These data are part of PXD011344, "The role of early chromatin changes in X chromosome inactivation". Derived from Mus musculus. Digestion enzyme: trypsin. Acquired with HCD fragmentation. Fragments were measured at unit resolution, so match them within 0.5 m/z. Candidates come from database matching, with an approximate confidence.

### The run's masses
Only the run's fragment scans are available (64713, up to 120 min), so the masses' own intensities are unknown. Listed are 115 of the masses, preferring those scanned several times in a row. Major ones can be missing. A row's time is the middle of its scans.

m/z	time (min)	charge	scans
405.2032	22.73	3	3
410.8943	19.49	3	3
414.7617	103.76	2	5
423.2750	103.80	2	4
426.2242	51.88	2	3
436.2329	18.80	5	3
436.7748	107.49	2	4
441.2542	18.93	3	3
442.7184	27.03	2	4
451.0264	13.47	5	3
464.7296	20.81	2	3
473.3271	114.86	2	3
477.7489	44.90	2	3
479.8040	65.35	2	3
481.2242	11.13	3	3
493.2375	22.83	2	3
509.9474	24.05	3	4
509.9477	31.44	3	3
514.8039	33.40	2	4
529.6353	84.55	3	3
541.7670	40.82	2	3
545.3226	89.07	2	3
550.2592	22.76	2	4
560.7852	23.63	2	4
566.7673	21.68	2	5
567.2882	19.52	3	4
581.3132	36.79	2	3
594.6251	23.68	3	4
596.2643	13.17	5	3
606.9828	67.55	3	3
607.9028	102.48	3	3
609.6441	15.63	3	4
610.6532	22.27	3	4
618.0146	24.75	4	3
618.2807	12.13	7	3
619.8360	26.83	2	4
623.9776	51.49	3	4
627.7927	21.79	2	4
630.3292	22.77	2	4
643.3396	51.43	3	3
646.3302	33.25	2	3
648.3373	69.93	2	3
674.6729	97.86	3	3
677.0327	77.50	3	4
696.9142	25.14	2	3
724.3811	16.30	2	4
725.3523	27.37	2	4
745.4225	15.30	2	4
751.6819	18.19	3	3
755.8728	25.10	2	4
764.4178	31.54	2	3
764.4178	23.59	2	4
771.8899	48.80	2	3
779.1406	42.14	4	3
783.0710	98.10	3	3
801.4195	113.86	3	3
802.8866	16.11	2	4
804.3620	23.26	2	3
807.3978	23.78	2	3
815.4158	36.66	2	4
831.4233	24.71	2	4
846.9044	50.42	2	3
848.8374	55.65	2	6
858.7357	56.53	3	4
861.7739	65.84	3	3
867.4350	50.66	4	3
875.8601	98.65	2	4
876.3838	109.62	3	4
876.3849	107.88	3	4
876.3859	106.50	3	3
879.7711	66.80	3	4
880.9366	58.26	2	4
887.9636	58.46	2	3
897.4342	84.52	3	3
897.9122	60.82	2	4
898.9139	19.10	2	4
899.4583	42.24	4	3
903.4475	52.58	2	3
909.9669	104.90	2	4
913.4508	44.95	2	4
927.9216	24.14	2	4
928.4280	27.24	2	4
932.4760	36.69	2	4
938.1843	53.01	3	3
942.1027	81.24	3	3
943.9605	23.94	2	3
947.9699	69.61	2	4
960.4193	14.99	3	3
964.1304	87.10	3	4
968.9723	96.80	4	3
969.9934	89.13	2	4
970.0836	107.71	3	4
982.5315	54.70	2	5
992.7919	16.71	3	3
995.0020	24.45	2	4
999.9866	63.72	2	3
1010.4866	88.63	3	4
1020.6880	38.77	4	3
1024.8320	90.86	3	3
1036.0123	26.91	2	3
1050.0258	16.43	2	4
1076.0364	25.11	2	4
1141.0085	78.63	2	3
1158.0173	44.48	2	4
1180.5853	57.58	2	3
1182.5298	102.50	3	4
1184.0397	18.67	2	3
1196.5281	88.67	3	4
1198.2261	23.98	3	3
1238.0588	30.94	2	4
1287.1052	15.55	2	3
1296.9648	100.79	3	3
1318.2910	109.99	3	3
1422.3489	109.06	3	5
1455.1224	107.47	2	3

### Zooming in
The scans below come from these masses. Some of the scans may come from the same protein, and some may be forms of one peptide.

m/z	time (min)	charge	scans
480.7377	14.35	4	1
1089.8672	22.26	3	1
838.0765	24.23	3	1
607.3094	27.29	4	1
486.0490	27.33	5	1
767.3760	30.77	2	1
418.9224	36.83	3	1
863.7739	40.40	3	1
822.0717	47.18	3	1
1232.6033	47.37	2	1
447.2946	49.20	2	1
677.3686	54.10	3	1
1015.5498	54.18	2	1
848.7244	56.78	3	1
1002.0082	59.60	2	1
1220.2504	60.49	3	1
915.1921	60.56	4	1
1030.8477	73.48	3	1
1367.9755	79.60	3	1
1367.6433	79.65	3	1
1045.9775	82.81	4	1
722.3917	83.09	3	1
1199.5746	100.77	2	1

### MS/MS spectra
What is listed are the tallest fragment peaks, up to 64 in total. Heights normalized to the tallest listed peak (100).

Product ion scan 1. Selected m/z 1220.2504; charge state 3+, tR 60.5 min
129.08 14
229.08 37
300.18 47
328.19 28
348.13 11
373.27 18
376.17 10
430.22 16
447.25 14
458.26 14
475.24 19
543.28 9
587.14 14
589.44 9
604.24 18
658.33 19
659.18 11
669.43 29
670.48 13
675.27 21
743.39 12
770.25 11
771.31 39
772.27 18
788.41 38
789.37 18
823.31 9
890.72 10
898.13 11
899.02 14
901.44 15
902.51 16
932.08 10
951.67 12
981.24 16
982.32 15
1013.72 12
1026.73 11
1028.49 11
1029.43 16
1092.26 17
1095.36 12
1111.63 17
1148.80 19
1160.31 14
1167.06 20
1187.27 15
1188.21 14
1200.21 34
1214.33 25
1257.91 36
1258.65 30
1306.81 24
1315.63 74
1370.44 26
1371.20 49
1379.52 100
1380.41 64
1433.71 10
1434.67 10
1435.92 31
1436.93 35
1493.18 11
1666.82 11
Best match: GGNVFEALIQDDSEEEEEEEEN[Deamidated]RVLKPAKPEK
Reliability: weak
Competing matches: GGNVFEALIQDDSEEEEEEEENRVLKPAKPEK as its M+1 isotope [very weak]
Identified fragments under the best match: 129.08 (y1-18); 229.08 (b3); 300.18 (a4); 328.19 (b4); 373.27 (y3); 447.25 (a5); 458.26 (b5-17); 475.24 (b5); 604.24 (b6); 658.33 (b7-17); 669.43 (y6); 670.48 (y6 isotope); 675.27 (b7); 788.41 (b8); 789.37 (b8 isotope); 899.02 (y15^2); 901.44 (b9); 932.08 (b17^2); 1028.49 (y17^2); 1029.43 (b10); 1148.80 (y10-17 or y19-17^2); 1214.33 (precursor-18^3); 1257.91 (y21^2); 1306.81 (y22-18^2); 1315.63 (y22^2); 1379.52 (y23^2); 1435.92 (y24^2); 1493.18 (y25^2)

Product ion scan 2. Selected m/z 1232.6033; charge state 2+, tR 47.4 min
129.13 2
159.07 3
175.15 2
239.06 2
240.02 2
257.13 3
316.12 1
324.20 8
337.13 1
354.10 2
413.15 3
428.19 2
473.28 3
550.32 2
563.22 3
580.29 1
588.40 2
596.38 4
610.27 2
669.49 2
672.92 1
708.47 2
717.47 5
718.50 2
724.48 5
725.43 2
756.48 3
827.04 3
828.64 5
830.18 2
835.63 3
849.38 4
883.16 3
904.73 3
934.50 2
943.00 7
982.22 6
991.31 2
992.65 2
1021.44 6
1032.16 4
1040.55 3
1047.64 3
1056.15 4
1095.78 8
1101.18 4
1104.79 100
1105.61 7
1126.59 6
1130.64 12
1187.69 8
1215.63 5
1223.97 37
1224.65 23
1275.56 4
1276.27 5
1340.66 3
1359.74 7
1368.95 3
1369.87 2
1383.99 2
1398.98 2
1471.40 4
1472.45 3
Best match: QQPPEPEWIGDGEGTSPADKVVK
Reliability: very strong
Identified fragments: 129.13 (y1-18); 159.07 (imm(W)); 257.13 (b2); 473.28 (y4); 563.22 (b5-17); 580.29 (b5); 588.40 (y5); 756.48 (y7); 943.00 (y18^2); 992.65 (b8); 1056.15 (y20^2); 1104.79 (y21^2); 1130.64 (y11); 1187.69 (y12); 1223.97 (precursor-18^2); 1359.74 (y14)

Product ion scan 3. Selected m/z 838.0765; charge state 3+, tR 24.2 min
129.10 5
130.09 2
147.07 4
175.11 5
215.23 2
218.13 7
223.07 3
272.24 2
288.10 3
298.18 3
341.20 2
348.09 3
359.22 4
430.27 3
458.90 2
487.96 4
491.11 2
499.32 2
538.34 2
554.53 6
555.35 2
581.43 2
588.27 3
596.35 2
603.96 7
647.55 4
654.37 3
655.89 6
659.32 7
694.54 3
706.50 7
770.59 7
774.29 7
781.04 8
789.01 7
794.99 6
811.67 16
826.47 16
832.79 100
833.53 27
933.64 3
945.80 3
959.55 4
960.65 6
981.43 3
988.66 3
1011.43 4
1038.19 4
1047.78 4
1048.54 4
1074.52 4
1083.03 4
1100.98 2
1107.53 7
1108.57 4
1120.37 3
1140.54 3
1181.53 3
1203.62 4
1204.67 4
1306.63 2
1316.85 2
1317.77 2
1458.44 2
Best match: M[Oxidation]SIASSHGGHPLDVPDHVIAYHR
Reliability: strong
Identified fragments: 175.11 (y1); 348.09 (b3); 603.96 (y10^2); 659.32 (y5); 960.65 (y17^2); 981.43 (b10); 1047.78 (y19^2); 1083.03 (y20^2); 1100.98 (b21^2); 1107.53 (y9); 1108.57 (y9 isotope); 1306.63 (b13)

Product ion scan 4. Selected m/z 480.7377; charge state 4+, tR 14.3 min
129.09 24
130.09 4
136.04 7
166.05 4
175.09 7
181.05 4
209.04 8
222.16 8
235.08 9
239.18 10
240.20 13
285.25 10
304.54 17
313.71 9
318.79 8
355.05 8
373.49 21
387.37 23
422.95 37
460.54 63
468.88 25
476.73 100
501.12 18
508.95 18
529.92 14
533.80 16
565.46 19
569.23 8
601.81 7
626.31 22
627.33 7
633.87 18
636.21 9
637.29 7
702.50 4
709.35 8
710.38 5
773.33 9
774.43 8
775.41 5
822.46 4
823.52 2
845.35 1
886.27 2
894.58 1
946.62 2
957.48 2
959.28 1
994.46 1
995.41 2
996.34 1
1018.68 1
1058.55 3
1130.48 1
Best match: QKYPHHATAIM[Oxidation]GHQER
Reliability: very strong
Identified fragments: 129.09 (b2^2); 136.04 (imm(Y)); 175.09 (y1); 239.18 (b2-18); 240.20 (b2-17); 285.25 (y4^2); 313.71 (y5^2); 387.37 (y6^2 or b6-18^2); 422.95 (y11^3); 468.88 (y12^3); 501.12 (y13^3); 508.95 (b9-18^2); 529.92 (y9^2); 565.46 (y10^2 or b10-18^2); 569.23 (y4); 626.31 (y5); 627.33 (y5 isotope); 633.87 (y11^2); 636.21 (b5-18); 702.50 (y12^2); 773.33 (y6); 957.48 (y8); 1058.55 (y9)

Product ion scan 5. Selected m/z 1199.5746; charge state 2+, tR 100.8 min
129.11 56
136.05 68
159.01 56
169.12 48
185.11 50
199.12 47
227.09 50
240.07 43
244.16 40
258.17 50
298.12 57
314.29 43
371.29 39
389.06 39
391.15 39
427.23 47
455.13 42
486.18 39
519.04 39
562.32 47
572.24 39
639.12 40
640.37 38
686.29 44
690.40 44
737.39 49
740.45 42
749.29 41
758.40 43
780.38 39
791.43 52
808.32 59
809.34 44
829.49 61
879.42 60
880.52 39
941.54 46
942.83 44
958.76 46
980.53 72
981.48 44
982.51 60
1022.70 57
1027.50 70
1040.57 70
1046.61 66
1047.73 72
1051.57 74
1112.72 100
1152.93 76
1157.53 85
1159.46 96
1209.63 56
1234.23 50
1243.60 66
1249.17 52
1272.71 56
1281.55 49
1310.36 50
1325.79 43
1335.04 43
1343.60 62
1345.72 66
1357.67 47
Best match: unidentified

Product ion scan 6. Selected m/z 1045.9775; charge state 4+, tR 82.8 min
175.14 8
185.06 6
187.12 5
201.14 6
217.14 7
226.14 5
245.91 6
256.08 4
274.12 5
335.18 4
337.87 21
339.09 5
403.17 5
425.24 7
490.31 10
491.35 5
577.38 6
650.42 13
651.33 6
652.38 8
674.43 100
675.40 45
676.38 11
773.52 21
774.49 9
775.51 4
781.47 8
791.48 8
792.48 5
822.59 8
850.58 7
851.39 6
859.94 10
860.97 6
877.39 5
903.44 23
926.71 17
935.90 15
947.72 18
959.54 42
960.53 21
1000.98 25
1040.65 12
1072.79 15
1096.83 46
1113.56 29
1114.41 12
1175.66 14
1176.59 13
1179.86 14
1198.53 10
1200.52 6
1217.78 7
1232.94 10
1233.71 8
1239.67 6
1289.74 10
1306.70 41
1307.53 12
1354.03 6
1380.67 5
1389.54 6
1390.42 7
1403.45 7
Best match: LSHSPQPPNLGDPVEHLS[Phospho]ETSGDSLEAMSEGEVPSPFAR
Reliability: very weak
Competing matches: LSHSPQPPNLGDPVEHLSETSGDS[Phospho]LEAMSEGEVPSPFAR [very weak]; LSHSPQPPNLGDPVEHLSETS[Phospho]GDSLEAMSEGEVPSPFAR [very weak]; LSHSPQPPNLGDPVEHLSET[Phospho]SGDSLEAMSEGEVPSPFAR [very weak]
The fragments leave the site open.
Identified fragments under the best match: 175.14 (y1); 201.14 (b2); 245.91 (y4^2); 337.87 (y6^2); 425.24 (b4); 490.31 (y4); 577.38 (y5); 650.42 (b6); 651.33 (b6 isotope); 674.43 (y6); 675.40 (y6 isotope); 773.52 (y7); 774.49 (y7 isotope); 859.94 (b25-98^3); 926.71 (b27-98^3); 959.54 (y9); 960.53 (y9 isotope); 1113.56 (y31^3); 1175.66 (y11); 1176.59 (y11 isotope); 1232.94 (b24-98^2); 1306.70 (y12); 1307.53 (y12 isotope); 1354.03 (b26-98^2); 1389.54 (b27-98^2)

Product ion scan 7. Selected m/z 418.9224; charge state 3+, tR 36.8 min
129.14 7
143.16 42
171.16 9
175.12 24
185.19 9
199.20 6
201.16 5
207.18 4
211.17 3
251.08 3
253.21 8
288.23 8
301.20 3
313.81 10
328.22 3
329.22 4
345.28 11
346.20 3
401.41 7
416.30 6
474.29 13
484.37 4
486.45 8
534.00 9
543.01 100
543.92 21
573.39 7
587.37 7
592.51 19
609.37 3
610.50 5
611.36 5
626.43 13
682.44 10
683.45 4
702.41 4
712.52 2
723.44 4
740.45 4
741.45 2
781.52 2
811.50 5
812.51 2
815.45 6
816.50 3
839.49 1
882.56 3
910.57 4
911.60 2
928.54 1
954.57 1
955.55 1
Best match: AVLRIEVEAVR
Reliability: very strong
Identified fragments: 143.16 (a2); 171.16 (b2); 175.12 (y1); 328.22 (y3-17); 345.28 (y3); 474.29 (y4); 486.45 (y8^2); 534.00 (y9-18^2); 543.01 (y9^2); 573.39 (y5); 592.51 (y10^2); 682.44 (b6); 683.45 (b6 isotope); 702.41 (y6); 781.52 (b7); 815.45 (y7); 816.50 (y7 isotope); 910.57 (b8); 911.60 (b8 isotope)

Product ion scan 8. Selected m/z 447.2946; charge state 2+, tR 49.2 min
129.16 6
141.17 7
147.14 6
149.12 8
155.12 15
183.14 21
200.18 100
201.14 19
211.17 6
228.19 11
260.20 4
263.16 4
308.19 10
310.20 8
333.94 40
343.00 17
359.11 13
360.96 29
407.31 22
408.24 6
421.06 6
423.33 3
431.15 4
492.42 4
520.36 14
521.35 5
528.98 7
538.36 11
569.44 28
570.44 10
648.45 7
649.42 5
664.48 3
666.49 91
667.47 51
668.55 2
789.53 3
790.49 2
Best match: NLPPLVLK
Reliability: very strong
Identified fragments: 129.16 (y1-18); 147.14 (y1); 200.18 (a2); 211.17 (b2-17); 228.19 (b2); 260.20 (y2); 308.19 (b3-17); 333.94 (y6^2); 359.11 (y3); 569.44 (y5); 570.44 (y5 isotope); 648.45 (y6-18); 666.49 (y6); 667.47 (y6 isotope)

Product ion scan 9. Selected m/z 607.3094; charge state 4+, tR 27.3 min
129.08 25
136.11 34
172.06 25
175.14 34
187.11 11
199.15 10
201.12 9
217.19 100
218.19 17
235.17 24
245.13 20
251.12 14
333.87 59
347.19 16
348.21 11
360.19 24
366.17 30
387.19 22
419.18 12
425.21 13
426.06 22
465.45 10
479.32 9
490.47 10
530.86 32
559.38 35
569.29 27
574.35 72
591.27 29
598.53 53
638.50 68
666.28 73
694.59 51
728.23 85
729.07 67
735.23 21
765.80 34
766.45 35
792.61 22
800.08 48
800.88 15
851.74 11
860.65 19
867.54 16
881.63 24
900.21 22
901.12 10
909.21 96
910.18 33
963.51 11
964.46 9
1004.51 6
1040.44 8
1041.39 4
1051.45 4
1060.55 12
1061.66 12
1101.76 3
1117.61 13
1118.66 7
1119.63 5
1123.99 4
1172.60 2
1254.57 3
Best match: MIDLHPHLNTHGPPHTLQPDR
Reliability: very strong
Identified fragments: 175.14 (y1); 217.19 (a2); 245.13 (b2); 360.19 (b3); 387.19 (y3); 419.18 (y11^3); 479.32 (b8^2); 530.86 (y9^2); 559.38 (y10^2); 574.35 (y15^3); 728.23 (y19^3); 735.23 (y13^2); 765.80 (y20^3); 860.65 (y15^2); 900.21 (b16^2 or y16-18^2); 909.21 (y16^2); 963.51 (y8); 964.46 (y8 isotope); 1060.55 (y9); 1117.61 (y10); 1118.66 (y10 isotope); 1172.60 (b10); 1254.57 (y11)

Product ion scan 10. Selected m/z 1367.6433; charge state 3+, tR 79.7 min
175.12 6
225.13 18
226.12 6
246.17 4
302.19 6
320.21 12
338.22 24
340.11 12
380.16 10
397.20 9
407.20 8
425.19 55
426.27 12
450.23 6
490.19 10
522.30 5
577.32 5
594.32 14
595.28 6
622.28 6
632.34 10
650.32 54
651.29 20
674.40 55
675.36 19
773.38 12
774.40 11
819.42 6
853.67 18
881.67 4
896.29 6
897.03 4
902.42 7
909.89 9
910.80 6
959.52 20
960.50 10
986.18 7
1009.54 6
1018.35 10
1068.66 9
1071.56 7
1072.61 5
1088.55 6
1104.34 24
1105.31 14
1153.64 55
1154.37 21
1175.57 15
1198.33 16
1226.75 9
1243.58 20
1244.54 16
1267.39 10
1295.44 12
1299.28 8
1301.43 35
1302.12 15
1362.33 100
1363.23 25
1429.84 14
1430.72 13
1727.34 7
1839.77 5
Best match: LSHSPQPPNLGDPVEHLSETSGDSLEAMSEGEVPSPFAR
Reliability: very strong
Identified fragments: 175.12 (y1); 246.17 (y2); 320.21 (b3-18); 338.22 (b3); 397.20 (a4); 407.20 (b4-18); 425.19 (b4); 426.27 (b4 isotope); 490.19 (y4); 522.30 (b5); 577.32 (y5); 632.34 (b6-18); 650.32 (b6); 651.29 (b6 isotope); 674.40 (y6); 675.36 (y6 isotope); 773.38 (y7); 853.67 (b16^2); 902.42 (y8); 909.89 (b17^2); 959.52 (y9); 960.50 (y9 isotope); 1018.35 (b19^2); 1068.66 (b20^2); 1088.55 (y10); 1175.57 (y11); 1198.33 (b23^2 or y23^2); 1243.58 (b12); 1244.54 (b12 isotope); 1267.39 (y24^2); 1301.43 (y37^3); 1429.84 (y27^2)

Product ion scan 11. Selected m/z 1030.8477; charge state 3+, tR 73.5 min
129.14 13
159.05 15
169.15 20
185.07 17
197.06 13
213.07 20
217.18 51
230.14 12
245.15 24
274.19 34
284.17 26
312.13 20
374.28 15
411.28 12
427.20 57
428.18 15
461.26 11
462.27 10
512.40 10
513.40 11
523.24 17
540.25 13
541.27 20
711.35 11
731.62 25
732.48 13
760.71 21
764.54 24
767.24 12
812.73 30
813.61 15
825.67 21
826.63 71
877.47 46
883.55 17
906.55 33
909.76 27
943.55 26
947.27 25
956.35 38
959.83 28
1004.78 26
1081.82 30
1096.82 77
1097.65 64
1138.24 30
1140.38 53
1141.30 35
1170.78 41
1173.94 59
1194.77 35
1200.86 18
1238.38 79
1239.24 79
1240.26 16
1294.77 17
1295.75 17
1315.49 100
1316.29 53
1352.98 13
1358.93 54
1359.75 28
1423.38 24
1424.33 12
Best match: MLESPSVAIYIKDDSRNVYYELNDVR as its M+1 isotope
Reliability: strong
Identified fragments: 217.18 (a2); 245.15 (b2); 274.19 (y2); 374.28 (b3); 461.26 (b4); 540.25 (b5-18); 764.54 (y12^2); 825.67 (b15^2 or b21^3); 877.47 (y22^3); 906.55 (y23^3); 943.55 (y15^2); 1081.82 (y17^2); 1138.24 (y18^2); 1170.78 (y9); 1173.94 (y19^2); 1315.49 (y22^2); 1358.93 (y23^2); 1423.38 (y24^2)

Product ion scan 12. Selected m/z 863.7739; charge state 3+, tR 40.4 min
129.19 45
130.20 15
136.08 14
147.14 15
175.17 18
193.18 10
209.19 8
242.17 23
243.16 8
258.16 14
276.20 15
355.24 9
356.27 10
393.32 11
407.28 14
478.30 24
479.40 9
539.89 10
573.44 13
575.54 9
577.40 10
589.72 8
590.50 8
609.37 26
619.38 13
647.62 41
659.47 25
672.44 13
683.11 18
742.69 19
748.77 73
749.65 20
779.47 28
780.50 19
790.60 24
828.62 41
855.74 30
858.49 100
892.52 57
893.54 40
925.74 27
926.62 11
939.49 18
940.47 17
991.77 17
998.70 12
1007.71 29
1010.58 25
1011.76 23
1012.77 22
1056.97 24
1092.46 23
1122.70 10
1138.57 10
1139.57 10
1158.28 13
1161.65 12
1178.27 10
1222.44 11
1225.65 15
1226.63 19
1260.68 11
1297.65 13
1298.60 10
Best match: RHVTDGLLKGTDASQAAQYVAMEK
Reliability: very strong
Identified fragments: 129.19 (a1 or y1-18); 136.08 (imm(Y)); 147.14 (y1); 258.16 (y2-18); 276.20 (y2); 393.32 (b3); 407.28 (y3); 478.30 (y4); 479.40 (y4 isotope); 577.40 (y5); 609.37 (b5); 647.62 (b12^2); 683.11 (b13^2); 779.47 (b7); 790.60 (b15^2); 892.52 (b8); 893.54 (b8 isotope); 925.74 (b18^2); 939.49 (y8); 1010.58 (y9); 1092.46 (b21^2); 1138.57 (y10); 1161.65 (b11-17); 1222.44 (b23^2); 1225.65 (y11)

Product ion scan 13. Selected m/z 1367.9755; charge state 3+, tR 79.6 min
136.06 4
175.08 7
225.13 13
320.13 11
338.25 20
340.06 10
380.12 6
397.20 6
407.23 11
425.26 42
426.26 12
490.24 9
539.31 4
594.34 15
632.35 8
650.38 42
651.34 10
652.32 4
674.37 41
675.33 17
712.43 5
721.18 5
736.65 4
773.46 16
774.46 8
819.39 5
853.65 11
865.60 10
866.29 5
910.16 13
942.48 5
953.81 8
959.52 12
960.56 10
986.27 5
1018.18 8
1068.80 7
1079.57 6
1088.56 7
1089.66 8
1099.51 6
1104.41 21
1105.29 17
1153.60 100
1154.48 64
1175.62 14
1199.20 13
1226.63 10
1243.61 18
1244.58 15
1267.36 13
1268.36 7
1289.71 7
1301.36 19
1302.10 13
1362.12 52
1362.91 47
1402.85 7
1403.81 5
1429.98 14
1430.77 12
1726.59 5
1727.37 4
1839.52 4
Best match: LSHSPQPPNLGDPVEHLSETSGDSLEAMSEGEVPSPFAR as its M+1 isotope
Reliability: weak
Competing matches: LSHSPQPPN[Deamidated]LGDPVEHLSETSGDSLEAMSEGEVPSPFAR [very weak]
Either deamidation, or the instrument picked a heavier isotope.
Identified fragments under the best match: 175.08 (y1); 320.13 (b3-18); 338.25 (b3); 397.20 (a4); 407.23 (b4-18); 425.26 (b4); 426.26 (b4 isotope); 490.24 (y4); 632.35 (b6-18); 650.38 (b6); 651.34 (b6 isotope); 674.37 (y6); 675.33 (y6 isotope); 773.46 (y7); 774.46 (y7 isotope); 853.65 (b16^2); 910.16 (b17^2); 942.48 (y9-17); 953.81 (b18^2 or y27^3); 959.52 (y9); 1018.18 (b19^2); 1068.80 (b20^2); 1088.56 (y10); 1089.66 (y21-18^2); 1175.62 (y11); 1226.63 (b12-17 or y35^3); 1243.61 (b12); 1244.58 (b12 isotope); 1267.36 (y24^2); 1301.36 (y37^3); 1429.98 (y27^2); 1726.59 (y33^2)

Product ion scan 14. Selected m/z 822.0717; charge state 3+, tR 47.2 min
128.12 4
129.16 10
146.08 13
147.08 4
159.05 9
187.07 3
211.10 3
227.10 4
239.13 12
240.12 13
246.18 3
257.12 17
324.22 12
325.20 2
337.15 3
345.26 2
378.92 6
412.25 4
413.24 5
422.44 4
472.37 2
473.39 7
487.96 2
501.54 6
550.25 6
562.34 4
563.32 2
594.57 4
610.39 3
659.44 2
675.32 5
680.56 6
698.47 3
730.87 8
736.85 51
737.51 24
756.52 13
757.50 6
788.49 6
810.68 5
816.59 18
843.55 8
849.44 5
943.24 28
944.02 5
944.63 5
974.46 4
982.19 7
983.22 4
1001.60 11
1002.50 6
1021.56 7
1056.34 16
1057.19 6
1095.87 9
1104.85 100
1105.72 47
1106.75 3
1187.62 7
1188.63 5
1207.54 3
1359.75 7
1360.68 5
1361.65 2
The same neutral mass as scan 2, in a different charge state and at about the same time. The peaks in common include that scan's b2, y4, y7, y12, y14, y18^2, y20^2 and y21^2.
Best match: QQPPEPEWIGDGEGTSPADKVVK
Reliability: very strong
Identified fragments: 129.16 (y1-18 or b2^2); 159.05 (imm(W)); 239.13 (b2-18); 240.12 (b2-17); 246.18 (y2); 257.12 (b2); 337.15 (b3-17); 345.26 (y3); 378.92 (y7^2); 422.44 (y8^2); 473.39 (y4); 562.34 (b5-18); 594.57 (y12^2); 680.56 (y14^2); 736.85 (y15^2 or y21^3); 756.52 (y7); 757.50 (y7 isotope); 788.49 (b7-18); 843.55 (y8); 943.24 (y18^2); 944.63 (y9); 974.46 (b8-18); 1001.60 (y10); 1002.50 (y10 isotope); 1056.34 (y20^2); 1095.87 (y21-18^2); 1104.85 (y21^2); 1187.62 (y12); 1188.63 (y12 isotope); 1359.75 (y14); 1360.68 (y14 isotope)

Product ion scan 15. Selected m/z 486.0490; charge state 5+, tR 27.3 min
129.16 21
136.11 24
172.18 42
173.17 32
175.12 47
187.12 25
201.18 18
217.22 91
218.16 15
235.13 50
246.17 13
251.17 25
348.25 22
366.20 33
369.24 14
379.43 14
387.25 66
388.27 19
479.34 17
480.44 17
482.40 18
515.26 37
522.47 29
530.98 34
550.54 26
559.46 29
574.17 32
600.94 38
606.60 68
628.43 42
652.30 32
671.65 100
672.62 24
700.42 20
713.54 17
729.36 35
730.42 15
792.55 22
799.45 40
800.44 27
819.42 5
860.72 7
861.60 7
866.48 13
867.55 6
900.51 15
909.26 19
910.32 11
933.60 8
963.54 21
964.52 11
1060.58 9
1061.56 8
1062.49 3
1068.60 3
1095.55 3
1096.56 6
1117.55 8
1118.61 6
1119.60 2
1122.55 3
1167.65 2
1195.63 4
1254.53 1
Same neutral mass as scan 9, in a different charge state and at about the same time. Shared peaks include scan 9's y9, y9^2, y10, y10^2, y11, y15^2, y15^3 and y16^2.
Best match: MIDLHPHLNTHGPPHTLQPDR
Reliability: very strong
Identified fragments: 175.12 (y1); 217.22 (a2); 369.24 (y3-18); 387.25 (y3); 388.27 (y3 isotope); 479.34 (b8^2); 515.26 (y4); 530.98 (y9^2); 559.46 (y10^2); 574.17 (y15^3); 606.60 (y16^3); 628.43 (y5); 652.30 (y17^3); 729.36 (y6); 730.42 (y6 isotope); 860.72 (y15^2); 866.48 (y7); 867.55 (y7 isotope); 909.26 (y16^2); 963.54 (y8); 964.52 (y8 isotope); 1060.58 (y9); 1117.55 (y10); 1118.61 (y10 isotope); 1254.53 (y11)

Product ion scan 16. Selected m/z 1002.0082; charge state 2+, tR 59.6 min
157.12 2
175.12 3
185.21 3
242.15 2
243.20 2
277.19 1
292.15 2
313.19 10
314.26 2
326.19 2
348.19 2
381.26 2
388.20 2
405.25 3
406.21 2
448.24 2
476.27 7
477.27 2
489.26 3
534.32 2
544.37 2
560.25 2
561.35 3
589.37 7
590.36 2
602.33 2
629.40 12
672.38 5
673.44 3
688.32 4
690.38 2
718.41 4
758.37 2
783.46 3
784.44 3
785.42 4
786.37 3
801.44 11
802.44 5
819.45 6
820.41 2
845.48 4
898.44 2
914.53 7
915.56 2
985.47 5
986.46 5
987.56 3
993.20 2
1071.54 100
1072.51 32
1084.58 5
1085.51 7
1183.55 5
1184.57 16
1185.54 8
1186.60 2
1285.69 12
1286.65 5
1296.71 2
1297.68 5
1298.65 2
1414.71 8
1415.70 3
Best match: ALQYLETIPESEPSGVNR
Reliability: very strong
Identified fragments: 175.12 (y1); 185.21 (b2); 313.19 (b3); 388.20 (y3); 476.27 (b4); 477.27 (b4 isotope); 561.35 (a5); 589.37 (b5); 590.36 (b5 isotope); 629.40 (y6); 690.38 (a6); 718.41 (b6); 758.37 (y7); 801.44 (b7-18); 819.45 (b7); 820.41 (b7 isotope); 845.48 (y8); 914.53 (b8-18); 1071.54 (y10); 1072.51 (y10 isotope); 1184.57 (y11); 1185.54 (y11 isotope); 1285.69 (y12); 1286.65 (y12 isotope); 1414.71 (y13); 1415.70 (y13 isotope)

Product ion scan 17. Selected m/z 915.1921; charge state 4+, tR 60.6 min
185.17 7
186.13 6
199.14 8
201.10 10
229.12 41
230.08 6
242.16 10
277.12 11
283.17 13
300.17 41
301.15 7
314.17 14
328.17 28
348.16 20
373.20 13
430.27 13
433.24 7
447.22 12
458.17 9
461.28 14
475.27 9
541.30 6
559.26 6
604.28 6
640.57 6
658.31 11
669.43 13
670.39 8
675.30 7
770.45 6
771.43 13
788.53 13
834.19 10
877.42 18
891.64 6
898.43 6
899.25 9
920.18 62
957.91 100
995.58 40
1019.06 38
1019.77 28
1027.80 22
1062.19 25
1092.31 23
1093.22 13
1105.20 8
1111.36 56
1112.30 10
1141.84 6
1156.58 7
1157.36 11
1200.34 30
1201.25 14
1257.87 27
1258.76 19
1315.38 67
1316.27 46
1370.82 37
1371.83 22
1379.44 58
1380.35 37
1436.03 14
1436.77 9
Best match: GGNVFEALIQDDSEEEEEEEENRVLKPAKPEK
Reliability: very strong
Identified fragments: 201.10 (a3); 229.12 (b3); 300.17 (a4); 328.17 (b4); 373.20 (y3); 447.22 (a5); 458.17 (b5-17); 475.27 (b5); 604.28 (b6); 640.57 (y11^2); 658.31 (b7-17); 669.43 (y6); 675.30 (b7); 770.45 (b8-18); 771.43 (b8-17 or y19^3); 788.53 (b8); 834.19 (y14^2); 877.42 (y22^3); 898.43 (y15^2); 920.18 (y23^3); 957.91 (y24^3); 995.58 (y25^3); 1019.06 (y26^3); 1027.80 (y17^2); 1062.19 (y27^3); 1092.31 (y18^2); 1111.36 (y28^3); 1156.58 (y19^2); 1200.34 (y20^2); 1257.87 (y21^2); 1315.38 (y22^2); 1379.44 (y23^2); 1436.03 (y24^2)

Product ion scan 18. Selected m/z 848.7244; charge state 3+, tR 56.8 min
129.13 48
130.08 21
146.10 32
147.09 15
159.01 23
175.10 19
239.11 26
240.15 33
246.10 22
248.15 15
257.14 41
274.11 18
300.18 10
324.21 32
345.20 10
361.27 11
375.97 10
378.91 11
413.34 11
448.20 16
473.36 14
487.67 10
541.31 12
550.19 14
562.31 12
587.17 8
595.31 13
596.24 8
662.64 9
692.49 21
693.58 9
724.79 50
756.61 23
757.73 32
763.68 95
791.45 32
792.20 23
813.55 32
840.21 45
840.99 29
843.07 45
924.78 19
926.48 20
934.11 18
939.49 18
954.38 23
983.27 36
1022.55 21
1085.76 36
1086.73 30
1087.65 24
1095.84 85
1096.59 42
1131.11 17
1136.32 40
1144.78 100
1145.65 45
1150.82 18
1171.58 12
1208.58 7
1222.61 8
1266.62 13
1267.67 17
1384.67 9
Against scan 14, this peptide measures about 79.96 Da heavier. Shared peaks include scan 14's b2, y2, y3, y4, y7 and y7^2. Moved by the same mass, divided by the ion's charge: scan 14's y12 to 1267.67, y18^2 to 983.27, y21^2 to 1144.78.
Best match: QQPPEPEWIGDGEGTS[Phospho]PADKVVK
Reliability: strong
Competing matches: QQPPEPEWIGDGEGT[Phospho]SPADKVVK [very weak]
The fragments leave the site open.
Identified fragments under the best match: 129.13 (y1-18 or b2^2); 159.01 (imm(W)); 239.11 (b2-18); 240.15 (b2-17); 246.10 (y2); 257.14 (b2); 345.20 (y3); 378.91 (y7^2); 413.34 (y8-98^2); 473.36 (y4); 541.31 (y10^2); 562.31 (b5-18); 756.61 (y7); 763.68 (y21^3); 843.07 (precursor-18^3); 926.48 (y9-98); 983.27 (y18^2); 1095.84 (y20^2 or y21-98^2); 1144.78 (y21^2); 1150.82 (b22-98^2); 1208.58 (y22^2); 1267.67 (y12)

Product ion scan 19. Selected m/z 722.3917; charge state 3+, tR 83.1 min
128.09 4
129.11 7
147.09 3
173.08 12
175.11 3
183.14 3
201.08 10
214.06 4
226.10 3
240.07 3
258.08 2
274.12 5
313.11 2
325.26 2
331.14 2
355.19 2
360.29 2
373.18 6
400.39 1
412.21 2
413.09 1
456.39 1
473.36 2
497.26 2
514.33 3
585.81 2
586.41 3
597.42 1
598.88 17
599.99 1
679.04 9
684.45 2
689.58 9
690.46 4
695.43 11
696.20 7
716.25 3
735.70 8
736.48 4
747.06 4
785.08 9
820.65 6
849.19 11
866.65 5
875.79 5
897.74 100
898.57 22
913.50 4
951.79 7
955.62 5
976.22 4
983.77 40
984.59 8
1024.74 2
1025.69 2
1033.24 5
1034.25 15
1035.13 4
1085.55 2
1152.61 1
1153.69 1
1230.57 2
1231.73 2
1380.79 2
Best match: VLRSKSLLNEIESIYDER as its M+1 isotope
Reliability: strong
Identified fragments: 175.11 (y1); 695.43 (y5); 716.25 (precursor-18^3); 735.70 (b13^2); 897.74 (b8); 1033.24 (y17^2)

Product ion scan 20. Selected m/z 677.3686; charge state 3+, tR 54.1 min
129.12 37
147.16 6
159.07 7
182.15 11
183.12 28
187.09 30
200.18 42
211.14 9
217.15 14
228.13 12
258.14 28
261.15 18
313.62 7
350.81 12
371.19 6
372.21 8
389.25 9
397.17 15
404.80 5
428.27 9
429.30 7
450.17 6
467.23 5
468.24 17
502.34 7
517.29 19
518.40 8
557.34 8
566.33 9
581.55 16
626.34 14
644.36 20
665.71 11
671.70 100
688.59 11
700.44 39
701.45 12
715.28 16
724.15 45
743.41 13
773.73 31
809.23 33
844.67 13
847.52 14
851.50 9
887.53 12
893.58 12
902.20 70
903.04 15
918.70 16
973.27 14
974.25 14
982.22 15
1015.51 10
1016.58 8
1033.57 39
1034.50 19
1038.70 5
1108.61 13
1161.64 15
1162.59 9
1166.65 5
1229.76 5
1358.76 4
Best match: QVGEAVATLKGEFPTLQNK
Reliability: very strong
Identified fragments: 129.12 (y1-18); 147.16 (y1); 200.18 (a2); 211.14 (b2-17); 228.13 (b2); 261.15 (y2); 350.81 (y6^2); 371.19 (y3-18); 372.21 (y3-17); 389.25 (y3); 397.17 (b4-17); 467.23 (b5-18); 468.24 (b5-17); 502.34 (y4); 517.29 (y9^2); 566.33 (b6-18); 581.55 (y10^2); 665.71 (b13^2); 671.70 (precursor-18^3); 688.59 (y12^2); 700.44 (y6); 701.45 (y6 isotope); 724.15 (y13^2); 773.73 (y14^2); 809.23 (y15^2); 847.52 (y7); 851.50 (b9-18); 902.20 (y17^2); 1033.57 (y9); 1034.50 (y9 isotope); 1161.64 (y10); 1162.59 (y10 isotope); 1166.65 (b12-17); 1358.76 (y12-17)

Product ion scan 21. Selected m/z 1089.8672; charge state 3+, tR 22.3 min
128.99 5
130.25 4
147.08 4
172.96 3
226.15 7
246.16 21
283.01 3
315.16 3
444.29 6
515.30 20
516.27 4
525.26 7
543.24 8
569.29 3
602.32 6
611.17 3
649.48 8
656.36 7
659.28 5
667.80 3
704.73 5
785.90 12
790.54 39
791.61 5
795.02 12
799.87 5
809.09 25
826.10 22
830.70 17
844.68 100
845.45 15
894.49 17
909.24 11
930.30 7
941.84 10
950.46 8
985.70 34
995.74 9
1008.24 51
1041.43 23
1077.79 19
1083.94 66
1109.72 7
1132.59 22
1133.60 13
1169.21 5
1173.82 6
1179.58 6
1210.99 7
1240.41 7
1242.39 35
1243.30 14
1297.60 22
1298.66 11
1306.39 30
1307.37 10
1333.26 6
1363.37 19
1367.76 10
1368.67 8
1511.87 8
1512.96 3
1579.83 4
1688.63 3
Best match: ATAAEVLKHQEETAHAPGQPLHCSTGSPGDVK as its M+1 isotope
Reliability: moderate
Competing matches: ATAAEVLKHQ[Deamidated]EETAHAPGQPLHCSTGSPGDVK [very weak]
Identified fragments under the best match: 128.99 (y1-18); 147.08 (y1); 172.96 (b2); 226.15 (b3-18); 246.16 (y2); 315.16 (b4); 444.29 (b5); 515.30 (y5); 516.27 (y5 isotope); 543.24 (b6); 602.32 (y6); 649.48 (y13^2); 656.36 (b7); 659.28 (y7); 790.54 (y16^2); 809.09 (b15^2); 826.10 (y17^2); 844.68 (b16^2); 894.49 (y18^2); 909.24 (y26^3); 930.30 (y19^2); 941.84 (y27^3); 950.46 (y10); 985.70 (b19^2); 1008.24 (b30^3); 1083.94 (precursor-18^3); 1109.72 (y22^2); 1173.82 (y23^2); 1242.39 (y24^2); 1297.60 (y13); 1298.66 (y13 isotope); 1306.39 (y25^2); 1333.26 (b26^2); 1367.76 (b27-18^2); 1579.83 (y16)

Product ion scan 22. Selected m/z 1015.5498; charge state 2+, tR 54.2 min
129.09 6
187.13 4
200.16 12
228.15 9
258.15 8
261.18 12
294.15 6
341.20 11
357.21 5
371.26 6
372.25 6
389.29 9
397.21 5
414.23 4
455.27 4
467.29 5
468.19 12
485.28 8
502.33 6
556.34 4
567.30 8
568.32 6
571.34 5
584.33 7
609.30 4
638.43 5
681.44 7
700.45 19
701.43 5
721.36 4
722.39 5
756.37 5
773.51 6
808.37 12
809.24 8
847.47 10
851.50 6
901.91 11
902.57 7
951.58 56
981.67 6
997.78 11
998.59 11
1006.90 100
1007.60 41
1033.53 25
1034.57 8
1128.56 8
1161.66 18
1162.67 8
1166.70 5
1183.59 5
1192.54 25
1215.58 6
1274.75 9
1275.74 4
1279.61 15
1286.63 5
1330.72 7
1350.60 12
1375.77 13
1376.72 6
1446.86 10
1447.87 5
The same neutral mass as scan 20, at another charge and at about the same time. Shared peaks include that scan's y3, y4, y6, y7, y9, y10, y14^2 and y17^2.
Best match: QVGEAVATLKGEFPTLQNK
Reliability: very strong
Identified fragments: 129.09 (y1-18); 200.16 (a2); 228.15 (b2); 261.18 (y2); 371.26 (y3-18); 372.25 (y3-17); 389.29 (y3); 397.21 (b4-17); 414.23 (b4); 467.29 (b5-18); 468.19 (b5-17); 502.33 (y4); 556.34 (a6); 567.30 (b6-17); 584.33 (b6); 638.43 (b7-17); 700.45 (y6); 701.43 (y6 isotope); 756.37 (b8); 773.51 (y14^2); 847.47 (y7); 851.50 (b9-18); 901.91 (y17^2); 951.58 (y18^2); 997.78 (b10); 1006.90 (precursor-18^2); 1033.53 (y9); 1034.57 (y9 isotope); 1161.66 (y10); 1162.67 (y10 isotope); 1166.70 (b12-17); 1183.59 (b12); 1274.75 (y11); 1275.74 (y11 isotope); 1330.72 (b13); 1375.77 (y12); 1376.72 (y12 isotope); 1446.86 (y13); 1447.87 (y13 isotope)

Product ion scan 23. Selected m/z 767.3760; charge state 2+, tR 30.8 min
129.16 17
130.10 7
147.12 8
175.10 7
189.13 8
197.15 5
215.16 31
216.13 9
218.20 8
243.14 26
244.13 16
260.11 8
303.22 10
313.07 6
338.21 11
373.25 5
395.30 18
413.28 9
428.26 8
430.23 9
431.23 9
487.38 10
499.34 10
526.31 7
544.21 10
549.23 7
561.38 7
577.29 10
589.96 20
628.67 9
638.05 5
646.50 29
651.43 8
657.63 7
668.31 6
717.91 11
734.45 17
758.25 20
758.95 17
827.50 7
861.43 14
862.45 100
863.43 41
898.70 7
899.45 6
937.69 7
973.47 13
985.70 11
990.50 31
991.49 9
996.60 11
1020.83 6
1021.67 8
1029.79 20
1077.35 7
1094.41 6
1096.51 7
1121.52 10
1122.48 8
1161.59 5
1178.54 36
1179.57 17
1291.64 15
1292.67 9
Best match: EILGMQPSEMDRK
Reliability: very strong
Identified fragments: 129.16 (y1-18); 147.12 (y1); 215.16 (a2); 243.14 (b2); 303.22 (y2); 338.21 (b3-18); 395.30 (b4-18); 413.28 (b4); 526.31 (b5-18); 544.21 (b5); 549.23 (y4); 561.38 (y9^2); 589.96 (y10^2); 646.50 (y11^2); 758.25 (precursor-18^2); 862.45 (y7); 863.43 (y7 isotope); 973.47 (y8-17); 990.50 (y8); 991.49 (y8 isotope); 1121.52 (y9); 1122.48 (y9 isotope); 1161.59 (y10-17); 1178.54 (y10); 1179.57 (y10 isotope); 1291.64 (y11); 1292.67 (y11 isotope)

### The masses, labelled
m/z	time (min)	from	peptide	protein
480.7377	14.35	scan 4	QKYPHHATAIM[Oxidation]GHQER	Skt
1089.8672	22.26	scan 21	ATAAEVLKHQEETAHAPGQPLHCSTGSPGDVK as its M+1 isotope (modification uncertain)	Skt
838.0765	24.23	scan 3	M[Oxidation]SIASSHGGHPLDVPDHVIAYHR	Skt
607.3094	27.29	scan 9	MIDLHPHLNTHGPPHTLQPDR	Skt
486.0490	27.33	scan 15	MIDLHPHLNTHGPPHTLQPDR	Skt
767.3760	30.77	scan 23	EILGMQPSEMDRK	Skt
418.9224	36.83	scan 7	AVLRIEVEAVR	Skt
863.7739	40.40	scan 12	RHVTDGLLKGTDASQAAQYVAMEK	Skt
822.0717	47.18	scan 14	QQPPEPEWIGDGEGTSPADKVVK	Abcf1
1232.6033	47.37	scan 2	QQPPEPEWIGDGEGTSPADKVVK	Abcf1
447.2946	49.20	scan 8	NLPPLVLK	Dennd2c
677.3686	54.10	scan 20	QVGEAVATLKGEFPTLQNK	Skt
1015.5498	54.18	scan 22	QVGEAVATLKGEFPTLQNK	Skt
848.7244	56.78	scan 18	QQPPEPEWIGDGEGTS[Phospho]PADKVVK (site uncertain)	Abcf1
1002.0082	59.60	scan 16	ALQYLETIPESEPSGVNR	Dennd2c
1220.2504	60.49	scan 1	GGNVFEALIQDDSEEEEEEEEN[Deamidated]RVLKPAKPEK (only a guess)	Abcf1, if the peptide is right
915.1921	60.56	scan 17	GGNVFEALIQDDSEEEEEEEENRVLKPAKPEK	Abcf1
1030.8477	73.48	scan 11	MLESPSVAIYIKDDSRNVYYELNDVR as its M+1 isotope	Skt
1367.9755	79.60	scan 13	LSHSPQPPNLGDPVEHLSETSGDSLEAMSEGEVPSPFAR as its M+1 isotope (uncertain)	Skt, if the peptide is right
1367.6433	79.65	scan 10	LSHSPQPPNLGDPVEHLSETSGDSLEAMSEGEVPSPFAR	Skt
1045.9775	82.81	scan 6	LSHSPQPPNLGDPVEHLS[Phospho]ETSGDSLEAMSEGEVPSPFAR (only a guess)	Skt, if the peptide is right
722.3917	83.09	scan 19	VLRSKSLLNEIESIYDER as its M+1 isotope	Sin3a
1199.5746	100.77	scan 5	unknown	-

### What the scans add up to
- Scans 2, 14, 17 and 18: 2 peptides of ATP-binding cassette sub-family F member 1 (Abcf1, Q6P542). These scans cover residues 7-29 and 126-157 of its 837 residues. Scan 1 may belong here too.
- Scans 3, 4, 7, 9, 10, 11, 12, 15, 20, 21, 22 and 23: 10 peptides of Sickle tail protein (Skt, A2AQ25). These scans cover residues 77-89, 99-114, 124-162, 226-251, 404-426, 483-503, 760-778, 781-791 and 819-874 of its 1946 residues. Scans 6 and 13 may belong here too.
- Scans 8 and 16: 2 peptides of DENN domain-containing protein 2C (Dennd2c, Q6P9P8). These scans cover residues 394-401 and 882-899 of its 914 residues.